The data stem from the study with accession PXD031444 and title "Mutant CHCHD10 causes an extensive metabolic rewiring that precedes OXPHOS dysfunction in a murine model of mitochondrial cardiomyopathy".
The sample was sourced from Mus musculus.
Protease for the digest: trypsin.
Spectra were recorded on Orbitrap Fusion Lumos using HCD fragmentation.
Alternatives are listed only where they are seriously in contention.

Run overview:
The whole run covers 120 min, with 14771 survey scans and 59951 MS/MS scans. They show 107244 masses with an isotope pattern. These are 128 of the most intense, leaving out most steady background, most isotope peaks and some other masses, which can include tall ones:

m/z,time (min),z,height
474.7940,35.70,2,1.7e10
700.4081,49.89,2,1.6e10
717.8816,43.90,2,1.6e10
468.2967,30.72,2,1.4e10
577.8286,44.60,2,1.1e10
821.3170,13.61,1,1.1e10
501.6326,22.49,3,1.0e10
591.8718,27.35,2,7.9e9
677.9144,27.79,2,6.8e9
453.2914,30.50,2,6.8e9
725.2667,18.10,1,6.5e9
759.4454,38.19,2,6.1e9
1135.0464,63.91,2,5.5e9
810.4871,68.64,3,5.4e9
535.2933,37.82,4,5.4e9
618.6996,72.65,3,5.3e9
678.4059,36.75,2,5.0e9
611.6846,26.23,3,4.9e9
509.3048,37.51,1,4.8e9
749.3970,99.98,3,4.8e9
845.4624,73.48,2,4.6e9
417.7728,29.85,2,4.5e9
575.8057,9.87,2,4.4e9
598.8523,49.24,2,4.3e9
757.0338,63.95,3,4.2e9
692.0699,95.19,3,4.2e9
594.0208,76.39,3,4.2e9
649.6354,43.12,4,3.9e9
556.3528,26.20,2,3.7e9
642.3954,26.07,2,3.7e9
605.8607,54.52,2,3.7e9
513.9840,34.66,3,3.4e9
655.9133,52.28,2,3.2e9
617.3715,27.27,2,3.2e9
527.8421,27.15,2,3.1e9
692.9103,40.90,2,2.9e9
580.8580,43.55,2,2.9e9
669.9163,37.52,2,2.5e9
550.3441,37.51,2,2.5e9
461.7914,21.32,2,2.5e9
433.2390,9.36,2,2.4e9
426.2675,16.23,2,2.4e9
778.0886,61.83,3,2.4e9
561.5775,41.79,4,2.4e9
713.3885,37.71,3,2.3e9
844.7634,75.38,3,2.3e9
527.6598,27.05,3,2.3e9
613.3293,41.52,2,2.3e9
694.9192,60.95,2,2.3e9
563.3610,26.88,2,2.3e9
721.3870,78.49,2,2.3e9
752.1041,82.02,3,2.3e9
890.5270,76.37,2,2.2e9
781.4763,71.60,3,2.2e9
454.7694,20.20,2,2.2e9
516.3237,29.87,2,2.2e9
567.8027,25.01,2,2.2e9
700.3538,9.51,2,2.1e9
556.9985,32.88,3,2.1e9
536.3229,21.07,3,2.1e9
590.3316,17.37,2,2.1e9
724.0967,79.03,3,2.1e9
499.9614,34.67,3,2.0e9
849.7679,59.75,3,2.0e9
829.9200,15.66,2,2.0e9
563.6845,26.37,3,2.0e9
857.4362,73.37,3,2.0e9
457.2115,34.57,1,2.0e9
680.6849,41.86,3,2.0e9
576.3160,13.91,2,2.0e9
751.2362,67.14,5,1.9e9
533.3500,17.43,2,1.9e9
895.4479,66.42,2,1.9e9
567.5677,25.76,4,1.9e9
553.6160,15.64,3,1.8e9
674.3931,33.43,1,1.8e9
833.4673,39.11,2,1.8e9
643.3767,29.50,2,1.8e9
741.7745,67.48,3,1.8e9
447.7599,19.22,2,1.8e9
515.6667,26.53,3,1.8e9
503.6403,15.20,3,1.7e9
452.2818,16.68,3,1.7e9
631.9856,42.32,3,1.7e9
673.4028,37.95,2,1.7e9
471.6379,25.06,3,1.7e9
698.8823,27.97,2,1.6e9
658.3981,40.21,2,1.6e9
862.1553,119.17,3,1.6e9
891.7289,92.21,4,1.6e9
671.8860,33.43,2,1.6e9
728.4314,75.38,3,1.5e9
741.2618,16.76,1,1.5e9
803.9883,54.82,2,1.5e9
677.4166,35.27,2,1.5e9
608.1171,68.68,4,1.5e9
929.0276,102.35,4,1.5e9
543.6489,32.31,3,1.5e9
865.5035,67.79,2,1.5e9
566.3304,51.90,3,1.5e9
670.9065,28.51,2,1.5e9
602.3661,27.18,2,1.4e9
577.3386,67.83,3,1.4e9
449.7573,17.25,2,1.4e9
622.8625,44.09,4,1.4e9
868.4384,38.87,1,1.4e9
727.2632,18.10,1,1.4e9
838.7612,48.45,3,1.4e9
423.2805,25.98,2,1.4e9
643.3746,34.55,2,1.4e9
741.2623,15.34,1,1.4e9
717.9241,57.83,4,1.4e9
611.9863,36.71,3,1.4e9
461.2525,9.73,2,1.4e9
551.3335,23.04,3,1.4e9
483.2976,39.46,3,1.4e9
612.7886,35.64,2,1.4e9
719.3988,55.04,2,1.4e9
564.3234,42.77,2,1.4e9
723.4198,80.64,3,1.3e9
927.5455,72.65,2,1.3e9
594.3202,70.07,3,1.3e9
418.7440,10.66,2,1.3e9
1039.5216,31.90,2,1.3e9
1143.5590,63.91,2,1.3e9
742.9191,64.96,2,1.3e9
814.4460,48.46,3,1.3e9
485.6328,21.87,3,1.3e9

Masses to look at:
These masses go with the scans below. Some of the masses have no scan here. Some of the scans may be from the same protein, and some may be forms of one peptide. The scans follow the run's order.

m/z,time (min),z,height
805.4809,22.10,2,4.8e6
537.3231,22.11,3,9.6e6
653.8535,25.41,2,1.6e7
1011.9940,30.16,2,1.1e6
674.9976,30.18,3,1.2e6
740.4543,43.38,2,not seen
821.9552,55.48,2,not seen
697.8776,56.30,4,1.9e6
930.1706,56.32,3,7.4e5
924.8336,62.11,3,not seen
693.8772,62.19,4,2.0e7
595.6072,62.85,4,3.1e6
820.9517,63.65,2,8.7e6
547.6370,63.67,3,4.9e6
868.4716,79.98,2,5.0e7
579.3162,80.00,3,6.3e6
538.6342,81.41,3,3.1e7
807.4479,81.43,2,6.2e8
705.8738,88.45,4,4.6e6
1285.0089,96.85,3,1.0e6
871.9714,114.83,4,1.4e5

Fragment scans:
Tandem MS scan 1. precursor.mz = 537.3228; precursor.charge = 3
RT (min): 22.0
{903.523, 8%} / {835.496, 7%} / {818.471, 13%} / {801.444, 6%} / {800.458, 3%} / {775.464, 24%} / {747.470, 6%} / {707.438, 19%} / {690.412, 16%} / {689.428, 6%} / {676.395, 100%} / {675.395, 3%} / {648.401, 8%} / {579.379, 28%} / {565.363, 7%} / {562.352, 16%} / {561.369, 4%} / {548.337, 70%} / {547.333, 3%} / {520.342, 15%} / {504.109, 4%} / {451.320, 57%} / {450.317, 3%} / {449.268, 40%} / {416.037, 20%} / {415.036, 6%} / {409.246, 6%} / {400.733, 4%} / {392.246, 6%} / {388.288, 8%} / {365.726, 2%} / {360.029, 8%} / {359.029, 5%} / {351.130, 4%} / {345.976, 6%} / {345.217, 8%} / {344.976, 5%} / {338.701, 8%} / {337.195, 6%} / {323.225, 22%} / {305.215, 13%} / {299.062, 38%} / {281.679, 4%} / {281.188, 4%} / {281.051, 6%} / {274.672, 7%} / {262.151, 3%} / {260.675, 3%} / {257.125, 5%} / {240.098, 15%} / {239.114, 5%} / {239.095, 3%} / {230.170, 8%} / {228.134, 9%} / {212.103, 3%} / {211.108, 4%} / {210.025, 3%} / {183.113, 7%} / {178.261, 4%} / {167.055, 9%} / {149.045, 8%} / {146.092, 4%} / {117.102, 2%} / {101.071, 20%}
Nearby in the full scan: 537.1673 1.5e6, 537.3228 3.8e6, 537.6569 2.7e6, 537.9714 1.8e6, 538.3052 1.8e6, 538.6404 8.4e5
Peptide call: [+304.2071]-SGVQVQQQK[+304.2071] (99%)
Source protein: Syncoilin (Sync, Q9EPM5)
Interpreted peaks:
  101.071 immonium Q
  228.134 int VQ
  257.125 int QQ
  281.679 y2-NH3^2
  305.215 intact tag
  392.246 b1
  449.268 b2
  451.320 y1
  520.342 a3
  548.337 b3
  561.369 y2-H2O
  562.352 y2-NH3
  579.379 y2
  648.401 a4
  676.395 b4
  689.428 y3-H2O
  690.412 y3-NH3
  707.438 y3
  747.470 a5
  775.464 b5
  818.471 y4-NH3
  835.496 y4
  903.523 b6

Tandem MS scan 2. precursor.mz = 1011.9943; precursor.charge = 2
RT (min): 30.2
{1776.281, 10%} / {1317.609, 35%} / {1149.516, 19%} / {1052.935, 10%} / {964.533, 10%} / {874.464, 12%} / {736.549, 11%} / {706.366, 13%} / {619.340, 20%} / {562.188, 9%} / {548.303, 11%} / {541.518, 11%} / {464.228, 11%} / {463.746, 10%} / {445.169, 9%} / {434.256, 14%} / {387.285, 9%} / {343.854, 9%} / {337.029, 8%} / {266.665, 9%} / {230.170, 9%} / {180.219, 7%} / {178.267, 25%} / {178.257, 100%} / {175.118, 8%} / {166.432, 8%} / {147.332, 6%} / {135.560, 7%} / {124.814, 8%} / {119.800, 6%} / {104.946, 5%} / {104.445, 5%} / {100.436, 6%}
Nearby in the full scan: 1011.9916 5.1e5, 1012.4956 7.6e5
Peptide call: [+304.2071]-ENASPAPGTTAEEAMSR (90%)
Source protein: Large proline-rich protein BAG6 (Bag6, Q9Z1R2)
Interpreted peaks:
  175.118 y1
  434.256 b1
  464.228 y4
  548.303 b2
  619.340 b3
  706.366 b4
  874.464 b6
  1149.516 y11
  1317.609 y13

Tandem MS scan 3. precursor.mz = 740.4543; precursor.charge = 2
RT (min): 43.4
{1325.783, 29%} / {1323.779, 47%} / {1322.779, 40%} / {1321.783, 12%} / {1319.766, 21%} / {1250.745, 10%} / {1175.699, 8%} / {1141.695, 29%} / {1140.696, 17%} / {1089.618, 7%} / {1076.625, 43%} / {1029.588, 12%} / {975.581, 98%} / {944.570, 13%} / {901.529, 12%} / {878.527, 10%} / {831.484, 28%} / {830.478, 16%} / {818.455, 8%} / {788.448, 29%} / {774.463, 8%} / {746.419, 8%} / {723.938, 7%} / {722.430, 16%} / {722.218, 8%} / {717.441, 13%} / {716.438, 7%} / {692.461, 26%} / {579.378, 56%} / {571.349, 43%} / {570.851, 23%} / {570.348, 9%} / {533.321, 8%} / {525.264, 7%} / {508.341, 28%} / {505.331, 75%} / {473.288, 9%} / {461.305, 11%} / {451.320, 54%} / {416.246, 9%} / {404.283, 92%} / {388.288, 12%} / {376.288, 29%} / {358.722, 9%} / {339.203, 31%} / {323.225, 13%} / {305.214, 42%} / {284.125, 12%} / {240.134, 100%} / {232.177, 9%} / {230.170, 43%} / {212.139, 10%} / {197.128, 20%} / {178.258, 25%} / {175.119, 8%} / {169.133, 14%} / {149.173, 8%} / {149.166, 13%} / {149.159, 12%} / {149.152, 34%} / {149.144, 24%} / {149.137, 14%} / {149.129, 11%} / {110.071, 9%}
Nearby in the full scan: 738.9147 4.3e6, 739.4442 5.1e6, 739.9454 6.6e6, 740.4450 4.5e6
Peptide call: [+304.2071]-VTPGELQK[+304.2071] (99%)
Source protein: Ubiquinol-cytochrome-c reductase complex assembly factor 3 (Uqcc3, Q8K2T4)
Interpreted peaks:
  284.125 int PGE
  305.214 intact tag
  376.288 a1
  404.283 b1
  451.320 y1
  505.331 b2
  525.264 int PGELQ
  579.378 y2
  692.461 y3
  788.448 b5
  878.527 y5
  901.529 b6
  975.581 y6
  1029.588 b7
  1076.625 y7

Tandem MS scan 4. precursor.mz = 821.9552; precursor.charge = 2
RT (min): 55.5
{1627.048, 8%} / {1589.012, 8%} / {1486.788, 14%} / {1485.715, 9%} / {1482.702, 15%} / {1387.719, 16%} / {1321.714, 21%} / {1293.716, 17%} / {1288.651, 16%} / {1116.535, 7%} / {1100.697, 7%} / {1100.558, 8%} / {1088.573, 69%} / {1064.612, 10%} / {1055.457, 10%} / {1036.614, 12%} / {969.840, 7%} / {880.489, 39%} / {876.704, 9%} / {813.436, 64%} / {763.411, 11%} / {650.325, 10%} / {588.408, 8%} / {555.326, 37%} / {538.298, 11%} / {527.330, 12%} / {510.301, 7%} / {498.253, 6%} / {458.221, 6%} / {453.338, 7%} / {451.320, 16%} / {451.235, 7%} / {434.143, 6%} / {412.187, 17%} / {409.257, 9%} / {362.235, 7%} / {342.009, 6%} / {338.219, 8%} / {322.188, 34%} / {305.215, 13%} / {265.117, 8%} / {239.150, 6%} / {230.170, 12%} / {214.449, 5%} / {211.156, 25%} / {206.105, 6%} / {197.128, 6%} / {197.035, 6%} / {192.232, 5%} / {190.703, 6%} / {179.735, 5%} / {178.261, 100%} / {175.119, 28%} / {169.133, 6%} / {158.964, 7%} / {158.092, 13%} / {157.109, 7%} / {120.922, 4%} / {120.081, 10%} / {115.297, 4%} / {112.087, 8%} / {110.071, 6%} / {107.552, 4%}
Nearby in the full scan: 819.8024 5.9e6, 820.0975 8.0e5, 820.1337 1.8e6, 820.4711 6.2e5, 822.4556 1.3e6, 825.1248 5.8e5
Peptide call: RVVAEPVELAQEFR (90%)
Source protein: NADH dehydrogenase [ubiquinone] iron-sulfur protein 3, mitochondrial (Ndufs3, Q9DCT2)
Interpreted peaks:
  112.087 immonium R-NH3
  120.081 immonium F
  157.109 y1-H2O
  158.092 y1-NH3
  169.133 int PV-CO
  175.119 y1
  197.128 int PV
  239.150 b2-NH3
  322.188 y2
  338.219 b3-NH3
  409.257 b4-NH3
  451.235 y3
  527.330 a5
  538.298 b5-NH3
  555.326 b5
  650.325 y5
  763.411 y6
  813.436 prec-NH3^2
  880.489 b8
  1036.614 a10
  1064.612 b10
  1088.573 y9
  1288.651 y11
  1293.716 a12
  1321.714 b12
  1387.719 y12
  1486.788 y13

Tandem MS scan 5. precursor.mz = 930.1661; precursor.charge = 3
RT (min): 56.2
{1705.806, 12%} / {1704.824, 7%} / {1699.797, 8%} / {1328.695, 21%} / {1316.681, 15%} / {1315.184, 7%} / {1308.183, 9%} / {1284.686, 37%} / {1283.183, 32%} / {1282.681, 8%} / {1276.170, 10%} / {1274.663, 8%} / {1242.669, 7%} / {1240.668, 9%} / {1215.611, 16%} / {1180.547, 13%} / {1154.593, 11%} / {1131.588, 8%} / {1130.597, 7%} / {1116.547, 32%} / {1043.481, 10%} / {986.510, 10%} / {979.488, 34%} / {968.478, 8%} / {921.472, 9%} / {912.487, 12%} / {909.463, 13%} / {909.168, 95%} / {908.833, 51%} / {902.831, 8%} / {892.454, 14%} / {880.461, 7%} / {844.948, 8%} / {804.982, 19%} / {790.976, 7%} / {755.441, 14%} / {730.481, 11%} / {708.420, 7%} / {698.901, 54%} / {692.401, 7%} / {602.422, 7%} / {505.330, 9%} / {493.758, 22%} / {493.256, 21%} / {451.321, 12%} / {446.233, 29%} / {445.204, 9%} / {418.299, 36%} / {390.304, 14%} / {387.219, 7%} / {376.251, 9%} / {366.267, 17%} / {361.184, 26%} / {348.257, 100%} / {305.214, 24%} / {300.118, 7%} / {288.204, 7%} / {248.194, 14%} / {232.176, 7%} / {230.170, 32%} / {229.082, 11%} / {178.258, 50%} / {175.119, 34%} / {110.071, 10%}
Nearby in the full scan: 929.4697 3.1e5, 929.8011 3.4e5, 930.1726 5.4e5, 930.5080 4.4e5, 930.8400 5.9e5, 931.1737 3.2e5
Peptide call: [+304.2071]-ISGASEK[+304.2071]DIVHSGLAYTM[+15.9949]ER (90%)
Source protein: Glutamate dehydrogenase 1, mitochondrial (Glud1, P26443)
Interpreted peaks:
  110.071 immonium H
  175.119 y1
  305.214 intact tag
  390.304 a1
  418.299 b1
  505.330 b2
  698.901 b8^2
  755.441 b9^2
  804.982 b10^2
  892.454 y8-CH4SO
  908.833 prec-CH4SO^3
  909.168 prec-CH4SO^3 M+1
  979.488 y9-CH4SO
  1043.481 y9
  1116.547 y10-CH4SO
  1180.547 y10
  1215.611 y11-CH4SO
  1328.695 y12-CH4SO

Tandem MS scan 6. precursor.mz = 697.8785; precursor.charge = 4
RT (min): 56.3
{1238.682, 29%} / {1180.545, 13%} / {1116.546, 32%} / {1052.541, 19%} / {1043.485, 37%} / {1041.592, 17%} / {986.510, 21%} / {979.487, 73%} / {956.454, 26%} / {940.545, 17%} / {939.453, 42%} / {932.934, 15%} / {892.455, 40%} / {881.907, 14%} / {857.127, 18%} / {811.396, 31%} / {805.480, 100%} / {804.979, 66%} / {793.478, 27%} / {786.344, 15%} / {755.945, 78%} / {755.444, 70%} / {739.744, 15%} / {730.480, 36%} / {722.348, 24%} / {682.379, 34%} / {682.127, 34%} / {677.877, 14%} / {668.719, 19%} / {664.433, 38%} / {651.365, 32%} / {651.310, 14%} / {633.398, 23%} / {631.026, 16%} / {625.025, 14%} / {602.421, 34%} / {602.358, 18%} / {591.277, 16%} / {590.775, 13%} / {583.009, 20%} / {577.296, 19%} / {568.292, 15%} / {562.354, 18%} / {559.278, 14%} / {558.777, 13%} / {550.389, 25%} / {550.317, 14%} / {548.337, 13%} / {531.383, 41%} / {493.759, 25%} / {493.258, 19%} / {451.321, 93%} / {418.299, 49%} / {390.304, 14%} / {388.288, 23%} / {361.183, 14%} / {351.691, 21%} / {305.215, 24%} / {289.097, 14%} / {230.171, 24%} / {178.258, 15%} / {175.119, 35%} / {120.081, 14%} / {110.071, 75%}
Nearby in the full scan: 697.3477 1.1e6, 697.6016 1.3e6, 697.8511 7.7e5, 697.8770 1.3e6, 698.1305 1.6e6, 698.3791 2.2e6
The same neutral mass as scan 5, in a different charge state and at about the same time. The peaks in common include scan 5's b1, b9^2, b10^2, y1, y9 and y10.
Peptide call: [+304.2071]-ISGASEK[+304.2071]DIVHSGLAYTM[+15.9949]ER (90%)
Source protein: Glutamate dehydrogenase 1, mitochondrial (Glud1, P26443)
Interpreted peaks:
  110.071 immonium H
  175.119 y1
  305.215 intact tag
  390.304 a1
  418.299 b1
  558.777 y10-CH4SO^2
  559.278 y10-CH4SO^2 M+1
  562.354 b3
  590.775 y10^2
  591.277 y10^2 M+1
  651.310 y5-CH4SO
  722.348 y6-CH4SO
  755.444 b9^2
  755.945 b9^2 M+1
  786.344 y6
  804.979 b10^2
  805.480 b10^2 M+1
  892.455 y8-CH4SO
  956.454 y8
  979.487 y9-CH4SO
  1043.485 y9
  1116.546 y10-CH4SO
  1180.545 y10
Likely also present: [+304.2071]-ASSTC[+57.0215]QLTFENVK[+304.2071] (3+, m/z 698.38): y1 451.321, b3 550.317, y2 550.389, b4 651.365, y3 664.433, y4 793.478, b5 811.396, b6 939.453, y5 940.545, y6 1041.592, b7 1052.541

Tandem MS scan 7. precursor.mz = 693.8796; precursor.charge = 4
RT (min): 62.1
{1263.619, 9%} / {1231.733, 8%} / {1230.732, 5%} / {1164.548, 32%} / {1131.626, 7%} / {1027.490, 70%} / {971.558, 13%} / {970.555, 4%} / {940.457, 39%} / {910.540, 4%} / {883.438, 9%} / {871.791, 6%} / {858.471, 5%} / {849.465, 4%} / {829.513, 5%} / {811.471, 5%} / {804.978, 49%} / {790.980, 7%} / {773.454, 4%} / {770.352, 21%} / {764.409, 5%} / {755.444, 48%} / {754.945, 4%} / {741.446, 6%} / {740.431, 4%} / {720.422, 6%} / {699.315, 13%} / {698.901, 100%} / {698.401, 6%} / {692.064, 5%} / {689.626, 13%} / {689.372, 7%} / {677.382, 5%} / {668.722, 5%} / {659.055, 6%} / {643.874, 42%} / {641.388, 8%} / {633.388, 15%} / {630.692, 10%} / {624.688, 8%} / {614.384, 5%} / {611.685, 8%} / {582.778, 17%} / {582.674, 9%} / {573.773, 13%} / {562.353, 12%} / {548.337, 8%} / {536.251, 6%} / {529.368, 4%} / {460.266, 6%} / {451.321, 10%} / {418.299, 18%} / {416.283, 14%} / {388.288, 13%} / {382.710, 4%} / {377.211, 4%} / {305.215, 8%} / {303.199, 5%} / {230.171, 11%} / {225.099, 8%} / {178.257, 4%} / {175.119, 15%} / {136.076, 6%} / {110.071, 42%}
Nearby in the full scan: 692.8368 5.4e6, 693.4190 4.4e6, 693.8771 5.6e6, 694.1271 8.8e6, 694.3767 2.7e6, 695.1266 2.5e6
Compared with scan 5, the neutral mass is about 15.99 Da lighter. Recurring here: scan 5's b1, b8^2, b9^2, b10^2 and y1. Shifted by that mass: that scan's y9 to 1027.490, y10 to 1164.548.
Peptide call: [+304.2071]-ISGASEK[+304.2071]DIVHSGLAYTMER (99%)
Source protein: Glutamate dehydrogenase 1, mitochondrial (Glud1, P26443)
Interpreted peaks:
  110.071 immonium H
  136.076 immonium Y
  175.119 y1
  225.099 int HS
  305.215 intact tag
  418.299 b1
  536.251 y4
  548.337 int K[+304.2071]D
  562.353 b3
  573.773 y10-H2O^2
  582.674 b11^3
  582.778 y10^2
  611.685 b12^3
  630.692 b13^3
  633.388 b4
  641.388 b7^2
  677.382 int EK[+304.2071]D
  689.372 prec-H2O^4
  689.626 prec-NH3^4
  692.064 b15^3
  698.901 b8^2
  699.315 y5
  720.422 b5
  755.444 b9^2
  764.409 int SEK[+304.2071]D
  770.352 y6
  804.978 b10^2
  849.465 b6
  883.438 y7
  940.457 y8
  1027.490 y9
  1164.548 y10
  1263.619 y11

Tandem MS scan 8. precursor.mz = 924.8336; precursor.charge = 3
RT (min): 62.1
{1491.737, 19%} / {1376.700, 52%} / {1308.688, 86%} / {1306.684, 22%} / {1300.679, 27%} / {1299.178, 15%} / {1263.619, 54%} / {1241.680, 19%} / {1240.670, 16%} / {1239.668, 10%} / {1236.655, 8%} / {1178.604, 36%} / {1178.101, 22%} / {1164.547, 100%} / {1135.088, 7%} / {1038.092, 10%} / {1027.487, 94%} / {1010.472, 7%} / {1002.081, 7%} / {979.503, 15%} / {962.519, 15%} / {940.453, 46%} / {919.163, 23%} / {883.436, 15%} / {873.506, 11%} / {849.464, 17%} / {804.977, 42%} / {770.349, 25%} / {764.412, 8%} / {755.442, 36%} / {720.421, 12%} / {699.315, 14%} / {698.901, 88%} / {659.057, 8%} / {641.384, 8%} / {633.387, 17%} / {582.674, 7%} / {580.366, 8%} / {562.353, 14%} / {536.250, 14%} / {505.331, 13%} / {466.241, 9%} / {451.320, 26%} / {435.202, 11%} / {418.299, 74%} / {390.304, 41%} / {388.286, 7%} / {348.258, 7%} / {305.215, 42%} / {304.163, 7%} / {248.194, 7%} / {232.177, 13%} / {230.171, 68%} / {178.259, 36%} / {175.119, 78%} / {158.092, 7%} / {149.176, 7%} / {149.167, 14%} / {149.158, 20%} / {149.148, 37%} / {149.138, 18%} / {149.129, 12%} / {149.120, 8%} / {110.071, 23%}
The same neutral mass as scan 7, in a different charge state and at about the same time. Recurring here: that scan's y4, y5, y6, y7, y8, y9, y10 and y11.
Peptide call: [+304.2071]-ISGASEK[+304.2071]DIVHSGLAYTMER (99%)
Source protein: Glutamate dehydrogenase 1, mitochondrial (Glud1, P26443)
Interpreted peaks:
  110.071 immonium H
  158.092 y1-NH3
  175.119 y1
  304.163 y2
  305.215 intact tag
  390.304 a1
  418.299 b1
  435.202 y3
  505.331 b2
  536.250 y4
  562.353 b3
  633.387 b4
  641.384 b7^2
  698.901 b8^2
  699.315 y5
  720.421 b5
  755.442 b9^2
  764.412 int SEK[+304.2071]D
  770.349 y6
  804.977 b10^2
  849.464 b6
  873.506 b11^2
  883.436 y7
  919.163 prec-NH3^3
  940.453 y8
  962.519 y14^2
  1002.081 b14^2
  1027.487 y9
  1164.547 y10
  1178.101 y19^2
  1178.604 y19^2 M+1
  1263.619 y11
  1376.700 y12
  1491.737 y13

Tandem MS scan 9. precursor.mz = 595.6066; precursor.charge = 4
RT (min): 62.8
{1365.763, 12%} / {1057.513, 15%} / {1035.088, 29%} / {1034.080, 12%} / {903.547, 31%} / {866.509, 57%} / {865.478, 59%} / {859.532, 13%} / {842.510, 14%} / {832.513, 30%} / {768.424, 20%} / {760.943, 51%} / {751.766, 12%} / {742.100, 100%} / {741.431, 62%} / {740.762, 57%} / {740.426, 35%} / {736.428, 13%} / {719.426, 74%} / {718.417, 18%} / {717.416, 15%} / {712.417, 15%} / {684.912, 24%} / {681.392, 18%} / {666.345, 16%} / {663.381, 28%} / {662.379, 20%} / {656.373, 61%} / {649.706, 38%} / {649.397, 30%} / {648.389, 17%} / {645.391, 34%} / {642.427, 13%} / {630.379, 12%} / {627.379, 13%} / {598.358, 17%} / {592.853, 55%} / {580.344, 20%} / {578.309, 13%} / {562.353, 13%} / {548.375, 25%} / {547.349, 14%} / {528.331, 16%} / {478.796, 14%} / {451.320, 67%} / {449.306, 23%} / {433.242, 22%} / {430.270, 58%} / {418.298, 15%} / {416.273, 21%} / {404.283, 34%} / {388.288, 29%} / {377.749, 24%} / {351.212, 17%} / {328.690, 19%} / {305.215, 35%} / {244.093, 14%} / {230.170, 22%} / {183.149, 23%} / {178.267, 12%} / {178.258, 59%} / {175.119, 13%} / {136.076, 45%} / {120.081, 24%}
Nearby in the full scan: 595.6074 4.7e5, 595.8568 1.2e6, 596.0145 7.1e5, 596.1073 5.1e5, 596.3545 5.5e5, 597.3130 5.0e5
Peptide call: [+304.2071]-RVVAEPVELAQEFRK[+304.2071] (98%)
Source protein: NADH dehydrogenase [ubiquinone] iron-sulfur protein 3, mitochondrial (Ndufs3, Q9DCT2)
Interpreted peaks:
  120.081 immonium F
  305.215 intact tag
  377.749 y3^2
  430.270 b5^2
  451.320 y1
  478.796 b6^2
  528.331 b7^2
  592.853 b8^2
  598.358 y7^2
  642.427 b3-NH3
  649.397 b9^2
  684.912 b10^2
  712.417 y9^2
  740.426 b11-NH3^2
  760.943 y10^2
  842.510 b5-NH3
  859.532 b5
  866.509 y4-NH3

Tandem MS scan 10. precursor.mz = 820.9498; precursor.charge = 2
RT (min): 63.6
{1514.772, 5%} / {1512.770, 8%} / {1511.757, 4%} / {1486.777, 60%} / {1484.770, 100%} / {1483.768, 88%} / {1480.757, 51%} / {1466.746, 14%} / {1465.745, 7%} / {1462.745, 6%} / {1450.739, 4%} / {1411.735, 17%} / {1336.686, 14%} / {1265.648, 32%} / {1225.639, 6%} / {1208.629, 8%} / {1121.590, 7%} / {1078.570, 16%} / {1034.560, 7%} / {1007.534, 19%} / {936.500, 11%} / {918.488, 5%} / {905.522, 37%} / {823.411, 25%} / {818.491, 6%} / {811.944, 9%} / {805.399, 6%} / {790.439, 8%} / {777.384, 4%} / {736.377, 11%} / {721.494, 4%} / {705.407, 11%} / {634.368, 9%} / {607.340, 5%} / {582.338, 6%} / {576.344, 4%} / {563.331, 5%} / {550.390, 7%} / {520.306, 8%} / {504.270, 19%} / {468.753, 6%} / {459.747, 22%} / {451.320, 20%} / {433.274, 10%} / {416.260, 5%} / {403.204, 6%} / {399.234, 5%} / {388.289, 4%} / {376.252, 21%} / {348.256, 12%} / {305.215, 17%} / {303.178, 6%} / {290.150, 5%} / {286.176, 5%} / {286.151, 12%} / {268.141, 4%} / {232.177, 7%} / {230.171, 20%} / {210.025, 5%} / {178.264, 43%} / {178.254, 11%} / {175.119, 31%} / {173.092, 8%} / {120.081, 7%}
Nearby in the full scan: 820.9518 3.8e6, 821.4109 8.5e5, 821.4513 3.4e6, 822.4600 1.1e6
Peptide call: [+304.2071]-AGSSESIAAFIQR (99%)
Source protein: Large proline-rich protein BAG6 (Bag6, Q9Z1R2)
Interpreted peaks:
  120.081 immonium F
  175.119 y1
  286.151 y2-NH3
  290.150 int AAF
  303.178 y2
  305.215 intact tag
  348.256 a1
  376.252 b1
  399.234 y3-NH3
  416.260 y3
  433.274 b2
  520.306 b3
  563.331 y4
  607.340 b4
  634.368 y5
  705.407 y6
  736.377 b5
  805.399 b6-H2O
  811.944 prec-H2O^2
  818.491 y7
  823.411 b6
  905.522 y8
  918.488 b7-H2O
  936.500 b7
  1007.534 b8
  1034.560 y9
  1078.570 b9
  1121.590 y10
  1208.629 y11
  1225.639 b10
  1265.648 y12

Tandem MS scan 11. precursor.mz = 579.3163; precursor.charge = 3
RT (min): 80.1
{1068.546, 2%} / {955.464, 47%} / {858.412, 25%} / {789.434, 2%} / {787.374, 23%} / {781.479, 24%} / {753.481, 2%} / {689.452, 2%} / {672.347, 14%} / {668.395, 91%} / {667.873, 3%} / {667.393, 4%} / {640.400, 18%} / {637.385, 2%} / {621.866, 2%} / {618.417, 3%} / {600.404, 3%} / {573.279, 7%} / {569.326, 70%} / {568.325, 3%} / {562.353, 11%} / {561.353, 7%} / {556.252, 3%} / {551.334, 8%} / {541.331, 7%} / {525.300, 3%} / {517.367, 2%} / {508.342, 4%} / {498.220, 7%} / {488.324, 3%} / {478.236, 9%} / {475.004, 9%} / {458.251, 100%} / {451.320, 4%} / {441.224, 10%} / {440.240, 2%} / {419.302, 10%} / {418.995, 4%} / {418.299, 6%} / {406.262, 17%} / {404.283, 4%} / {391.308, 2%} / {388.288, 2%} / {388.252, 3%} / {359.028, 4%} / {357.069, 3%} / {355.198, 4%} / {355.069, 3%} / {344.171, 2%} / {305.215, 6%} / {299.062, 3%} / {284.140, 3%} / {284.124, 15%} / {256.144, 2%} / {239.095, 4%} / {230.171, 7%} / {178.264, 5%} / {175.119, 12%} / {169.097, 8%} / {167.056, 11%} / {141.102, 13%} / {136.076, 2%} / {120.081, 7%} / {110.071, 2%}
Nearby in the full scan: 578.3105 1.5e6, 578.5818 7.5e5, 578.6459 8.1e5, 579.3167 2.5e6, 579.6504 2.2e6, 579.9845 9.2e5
Peptide call: [+304.2071]-TYVLPADVDPWR (99%)
Source protein: Heat shock protein beta-2 (Hspb2, Q99PR8)
Interpreted peaks:
  136.076 immonium Y
  141.102 int PA-CO
  169.097 int PA
  175.119 y1
  256.144 int PW-CO
  284.124 int PAD
  284.140 int PW
  305.215 intact tag
  344.171 y2-NH3
  406.262 b1
  440.240 y3-H2O
  441.224 y3-NH3
  458.251 y3
  478.236 y8^2
  498.220 int PADVD
  541.331 a2
  556.252 y4-NH3
  569.326 b2
  573.279 y4
  640.400 a3
  668.395 b3
  672.347 y5
  753.481 a4
  781.479 b4
  787.374 y6
  858.412 y7
  955.464 y8
  1068.546 y9

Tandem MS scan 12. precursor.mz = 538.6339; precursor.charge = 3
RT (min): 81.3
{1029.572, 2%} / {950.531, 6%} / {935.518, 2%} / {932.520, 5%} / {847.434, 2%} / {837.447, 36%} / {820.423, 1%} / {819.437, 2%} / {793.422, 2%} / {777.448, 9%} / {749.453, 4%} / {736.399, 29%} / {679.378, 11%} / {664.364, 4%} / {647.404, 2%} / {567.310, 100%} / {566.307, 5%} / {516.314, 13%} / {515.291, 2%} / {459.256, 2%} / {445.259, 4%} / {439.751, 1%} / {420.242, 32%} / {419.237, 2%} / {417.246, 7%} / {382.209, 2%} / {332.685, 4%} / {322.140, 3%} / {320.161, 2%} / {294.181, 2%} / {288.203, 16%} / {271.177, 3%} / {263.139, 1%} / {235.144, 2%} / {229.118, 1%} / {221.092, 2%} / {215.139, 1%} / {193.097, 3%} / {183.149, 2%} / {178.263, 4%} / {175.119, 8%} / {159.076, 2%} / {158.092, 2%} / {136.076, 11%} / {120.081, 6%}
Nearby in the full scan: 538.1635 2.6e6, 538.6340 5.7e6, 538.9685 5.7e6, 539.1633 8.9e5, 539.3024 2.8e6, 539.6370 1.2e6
Peptide call: [+304.2071]-DFPLTGYVELR (99%)
Source protein: NADH dehydrogenase [ubiquinone] iron-sulfur protein 3, mitochondrial (Ndufs3, Q9DCT2)
Interpreted peaks:
  120.081 immonium F
  136.076 immonium Y
  158.092 y1-NH3
  159.076 int TG
  175.119 y1
  193.097 int GY-CO
  215.139 int LT
  221.092 int GY
  229.118 int VE
  235.144 int YV-CO
  263.139 int YV
  271.177 y2-NH3
  288.203 y2
  320.161 int GYV
  322.140 int TGY
  417.246 y3
  420.242 b1
  515.291 y9-H2O^2
  516.314 y4
  567.310 b2
  664.364 b3
  679.378 y5
  736.399 y6
  749.453 a4
  777.448 b4
  819.437 y7-H2O
  820.423 y7-NH3
  837.447 y7
  932.520 y8-H2O
  935.518 b6
  950.531 y8
  1029.572 y9-H2O

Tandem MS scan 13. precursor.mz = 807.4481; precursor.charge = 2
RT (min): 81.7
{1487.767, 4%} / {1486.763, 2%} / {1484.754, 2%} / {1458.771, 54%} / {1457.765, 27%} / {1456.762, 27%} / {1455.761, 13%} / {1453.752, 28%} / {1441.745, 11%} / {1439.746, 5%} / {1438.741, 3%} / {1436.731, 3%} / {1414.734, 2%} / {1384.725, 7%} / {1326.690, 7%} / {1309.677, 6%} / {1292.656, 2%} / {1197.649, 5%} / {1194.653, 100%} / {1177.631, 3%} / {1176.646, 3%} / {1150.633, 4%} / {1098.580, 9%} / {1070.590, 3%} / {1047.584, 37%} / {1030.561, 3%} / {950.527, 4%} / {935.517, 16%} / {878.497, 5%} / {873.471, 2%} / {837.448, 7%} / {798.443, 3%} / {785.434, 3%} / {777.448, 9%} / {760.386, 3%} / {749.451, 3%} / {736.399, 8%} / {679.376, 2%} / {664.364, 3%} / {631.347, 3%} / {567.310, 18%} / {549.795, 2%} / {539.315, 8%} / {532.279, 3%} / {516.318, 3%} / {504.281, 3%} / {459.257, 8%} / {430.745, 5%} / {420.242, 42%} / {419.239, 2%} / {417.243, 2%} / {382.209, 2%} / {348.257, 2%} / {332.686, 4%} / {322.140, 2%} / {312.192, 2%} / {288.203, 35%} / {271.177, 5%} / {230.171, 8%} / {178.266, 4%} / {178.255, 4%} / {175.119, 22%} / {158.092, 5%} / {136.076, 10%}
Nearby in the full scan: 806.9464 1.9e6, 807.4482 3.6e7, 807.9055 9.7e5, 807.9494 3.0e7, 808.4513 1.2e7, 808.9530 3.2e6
The same neutral mass as scan 12, in a different charge state and at about the same time. The peaks in common include scan 12's y1, y2, y3, y4, y5, y6, y7 and y8.
Peptide call: [+304.2071]-DFPLTGYVELR (99%)
Source protein: NADH dehydrogenase [ubiquinone] iron-sulfur protein 3, mitochondrial (Ndufs3, Q9DCT2)
Interpreted peaks:
  136.076 immonium Y
  158.092 y1-NH3
  175.119 y1
  271.177 y2-NH3
  288.203 y2
  312.192 int PLT
  322.140 int TGY
  417.243 y3
  420.242 b1
  459.257 int FPLT
  516.318 y4
  532.279 int PLTGY
  539.315 a2
  567.310 b2
  631.347 int PLTGYV
  664.364 b3
  679.376 y5
  736.399 y6
  749.451 a4
  777.448 b4
  798.443 prec-H2O^2
  837.448 y7
  878.497 b5
  935.517 b6
  950.527 y8
  1030.561 y9-NH3
  1047.584 y9
  1070.590 a7
  1098.580 b7
  1176.646 y10-H2O
  1177.631 y10-NH3
  1194.653 y10
  1197.649 b8
  1326.690 b9

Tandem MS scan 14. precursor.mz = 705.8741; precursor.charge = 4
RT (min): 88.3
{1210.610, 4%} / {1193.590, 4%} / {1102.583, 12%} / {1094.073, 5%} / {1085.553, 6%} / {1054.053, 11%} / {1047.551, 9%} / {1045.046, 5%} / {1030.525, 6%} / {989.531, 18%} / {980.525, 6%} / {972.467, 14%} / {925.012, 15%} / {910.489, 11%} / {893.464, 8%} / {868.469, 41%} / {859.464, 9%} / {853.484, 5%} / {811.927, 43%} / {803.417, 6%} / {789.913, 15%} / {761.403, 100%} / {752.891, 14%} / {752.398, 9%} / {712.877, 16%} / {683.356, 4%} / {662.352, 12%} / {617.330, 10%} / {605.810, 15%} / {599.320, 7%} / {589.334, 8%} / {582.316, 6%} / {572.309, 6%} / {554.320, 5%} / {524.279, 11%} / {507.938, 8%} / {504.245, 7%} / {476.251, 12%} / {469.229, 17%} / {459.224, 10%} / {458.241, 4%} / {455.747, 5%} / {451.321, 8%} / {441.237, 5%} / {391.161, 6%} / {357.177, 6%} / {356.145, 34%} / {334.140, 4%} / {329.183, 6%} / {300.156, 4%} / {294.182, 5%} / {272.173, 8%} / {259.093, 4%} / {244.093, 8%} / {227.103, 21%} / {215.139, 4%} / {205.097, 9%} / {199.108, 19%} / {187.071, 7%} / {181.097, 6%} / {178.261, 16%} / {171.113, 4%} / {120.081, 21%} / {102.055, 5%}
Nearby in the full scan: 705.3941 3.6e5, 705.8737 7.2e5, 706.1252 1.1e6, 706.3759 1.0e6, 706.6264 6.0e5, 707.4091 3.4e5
Peptide call: FGEGLLPEEILTPTLYHGYYVRPR (99%)
Source protein: Heat shock protein beta-2 (Hspb2, Q99PR8)
Interpreted peaks:
  102.055 immonium E
  120.081 immonium F
  171.113 int GL
  181.097 int TP-H2O
  187.071 int GE
  199.108 int TP
  205.097 b2
  215.139 int LT
  227.103 int PE
  244.093 int GEG
  259.093 int EE
  272.173 y2
  300.156 int EGL
  334.140 b3
  356.145 int PEE
  357.177 int GEGL
  391.161 b4
  455.747 y7^2
  469.229 int LPEE
  476.251 a5
  504.245 b5
  507.938 y12^3
  524.279 y8^2
  582.316 int PEEIL
  589.334 a6
  599.320 b6-H2O
  605.810 y9^2
  617.330 b6
  662.352 y10^2
  712.877 y11^2
  752.398 y12-H2O^2
  752.891 y12-NH3^2
  761.403 y12^2
  803.417 y13-NH3^2
  811.927 y13^2
  859.464 y14-H2O^2
  868.469 y14^2
  893.464 y7-NH3
  910.489 y7
  925.012 y15^2
  972.467 b9
  980.525 y16-H2O^2
  989.531 y16^2
  1030.525 y8-NH3
  1045.046 y17-H2O^2
  1047.551 y8
  1054.053 y17^2
  1085.553 b10
  1094.073 y18-NH3^2
  1102.583 y18^2
  1193.590 y9-NH3
  1210.610 y9

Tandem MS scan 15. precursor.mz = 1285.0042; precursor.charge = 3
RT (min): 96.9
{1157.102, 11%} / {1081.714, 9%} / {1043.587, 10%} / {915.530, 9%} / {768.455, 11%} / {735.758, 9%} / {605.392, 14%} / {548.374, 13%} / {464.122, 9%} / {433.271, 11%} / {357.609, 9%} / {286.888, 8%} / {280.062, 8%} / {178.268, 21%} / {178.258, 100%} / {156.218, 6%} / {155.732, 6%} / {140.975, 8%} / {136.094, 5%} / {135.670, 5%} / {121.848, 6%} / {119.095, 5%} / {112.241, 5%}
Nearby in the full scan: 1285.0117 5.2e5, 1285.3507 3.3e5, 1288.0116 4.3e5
Peptide call: [+304.2071]-QLENSLNEFGEK[+304.2071]WELN[+0.9840]PGDGAFYGPK[+304.2071] (40%); or [+304.2071]-QLENSLNEFGEK[+304.2071]WELNPGDGAFYGPK[+304.2071] at M+1 (15%); or [+304.2071]-QLENSLN[+0.9840]EFGEK[+304.2071]WELNPGDGAFYGPK[+304.2071] (15%); or [+304.2071]-QLEN[+0.9840]SLNEFGEK[+304.2071]WELNPGDGAFYGPK[+304.2071] (15%)
Source protein: Threonine--tRNA ligase 1, cytoplasmic (Tars1, Q9D0R2)
Interpreted peaks (top candidate):
  433.271 b1
  548.374 y2
  605.392 y3
  768.455 y4
  915.530 y5
  1043.587 y7
  1157.102 b14^2

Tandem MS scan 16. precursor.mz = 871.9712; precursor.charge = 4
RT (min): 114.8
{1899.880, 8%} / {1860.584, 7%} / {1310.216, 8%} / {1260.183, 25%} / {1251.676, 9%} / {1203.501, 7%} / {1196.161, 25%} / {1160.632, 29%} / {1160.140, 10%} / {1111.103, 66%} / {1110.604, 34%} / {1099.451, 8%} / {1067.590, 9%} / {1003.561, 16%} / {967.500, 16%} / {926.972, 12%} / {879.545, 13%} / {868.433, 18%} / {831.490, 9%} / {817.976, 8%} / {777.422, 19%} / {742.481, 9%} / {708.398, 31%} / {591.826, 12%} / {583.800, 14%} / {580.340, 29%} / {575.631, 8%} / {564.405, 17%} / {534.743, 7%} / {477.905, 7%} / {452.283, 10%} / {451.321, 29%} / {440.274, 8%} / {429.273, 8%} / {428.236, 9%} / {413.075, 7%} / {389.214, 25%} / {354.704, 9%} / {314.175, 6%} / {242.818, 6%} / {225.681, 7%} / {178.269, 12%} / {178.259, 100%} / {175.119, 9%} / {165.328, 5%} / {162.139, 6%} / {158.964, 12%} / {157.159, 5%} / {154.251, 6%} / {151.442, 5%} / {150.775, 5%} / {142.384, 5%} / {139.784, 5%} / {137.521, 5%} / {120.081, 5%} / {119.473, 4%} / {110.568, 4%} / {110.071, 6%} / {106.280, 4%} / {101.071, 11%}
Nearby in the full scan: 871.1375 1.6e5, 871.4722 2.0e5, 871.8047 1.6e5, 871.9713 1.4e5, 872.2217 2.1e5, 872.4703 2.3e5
Peptide call: [+304.2071]-FQQC[+57.0215]VQAVSQLEEERDQLIHELVLLR (90%)
Source protein: Syncoilin (Sync, Q9EPM5)
Interpreted peaks:
  101.071 immonium Q
  110.071 immonium H
  120.081 immonium F
  175.119 y1
  440.274 y7^2
  452.283 b1
  580.340 b2
  708.398 b3
  742.481 y6
  868.433 b4
  879.545 y7
  967.500 b5
  1110.604 y18^2
  1111.103 y18^2 M+1
  1160.140 y19^2

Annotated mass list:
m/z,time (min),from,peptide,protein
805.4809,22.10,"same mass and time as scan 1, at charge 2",[+304.2071]-SGVQVQQQK[+304.2071],Sync
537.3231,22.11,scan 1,[+304.2071]-SGVQVQQQK[+304.2071],Sync
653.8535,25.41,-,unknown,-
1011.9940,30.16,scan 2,[+304.2071]-ENASPAPGTTAEEAMSR,Bag6
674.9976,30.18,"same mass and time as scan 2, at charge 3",[+304.2071]-ENASPAPGTTAEEAMSR,Bag6
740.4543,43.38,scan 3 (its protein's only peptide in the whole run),[+304.2071]-VTPGELQK[+304.2071],Uqcc3 (rests on one peptide)
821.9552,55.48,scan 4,RVVAEPVELAQEFR,Ndufs3
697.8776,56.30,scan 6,[+304.2071]-ISGASEK[+304.2071]DIVHSGLAYTM[+15.9949]ER,Glud1
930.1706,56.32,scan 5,[+304.2071]-ISGASEK[+304.2071]DIVHSGLAYTM[+15.9949]ER,Glud1
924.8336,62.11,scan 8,[+304.2071]-ISGASEK[+304.2071]DIVHSGLAYTMER,Glud1
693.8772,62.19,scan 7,[+304.2071]-ISGASEK[+304.2071]DIVHSGLAYTMER,Glud1
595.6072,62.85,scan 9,[+304.2071]-RVVAEPVELAQEFRK[+304.2071],Ndufs3
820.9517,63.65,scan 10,[+304.2071]-AGSSESIAAFIQR,Bag6
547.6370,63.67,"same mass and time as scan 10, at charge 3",[+304.2071]-AGSSESIAAFIQR,Bag6
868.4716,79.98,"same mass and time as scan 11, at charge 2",[+304.2071]-TYVLPADVDPWR,Hspb2
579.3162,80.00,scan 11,[+304.2071]-TYVLPADVDPWR,Hspb2
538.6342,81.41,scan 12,[+304.2071]-DFPLTGYVELR,Ndufs3
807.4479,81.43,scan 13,[+304.2071]-DFPLTGYVELR,Ndufs3
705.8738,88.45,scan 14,FGEGLLPEEILTPTLYHGYYVRPR,Hspb2
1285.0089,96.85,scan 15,[+304.2071]-QLENSLNEFGEK[+304.2071]WELN[+0.9840]PGDGAFYGPK[+304.2071] (uncertain),Tars1
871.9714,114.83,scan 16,[+304.2071]-FQQC[+57.0215]VQAVSQLEEERDQLIHELVLLR,Sync

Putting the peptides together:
- Scans 1 and 16: 2 peptides of Syncoilin (Sync, Q9EPM5). These scans cover residues 168-193 and 415-423 of its 470 residues.
- Scans 2 and 10: 2 peptides of Large proline-rich protein BAG6 (Bag6, Q9Z1R2). These scans cover residues 742-754 and 992-1008 of its 1154 residues.
- Scans 4, 9, 12 and 13: 3 peptides of NADH dehydrogenase [ubiquinone] iron-sulfur protein 3, mitochondrial (Ndufs3, Q9DCT2). These scans cover residues 200-210 and 217-231 of its 263 residues.
- Scans 11 and 14: 2 peptides of Heat shock protein beta-2 (Hspb2, Q99PR8). These scans cover residues 29-52 and 120-131 of its 182 residues.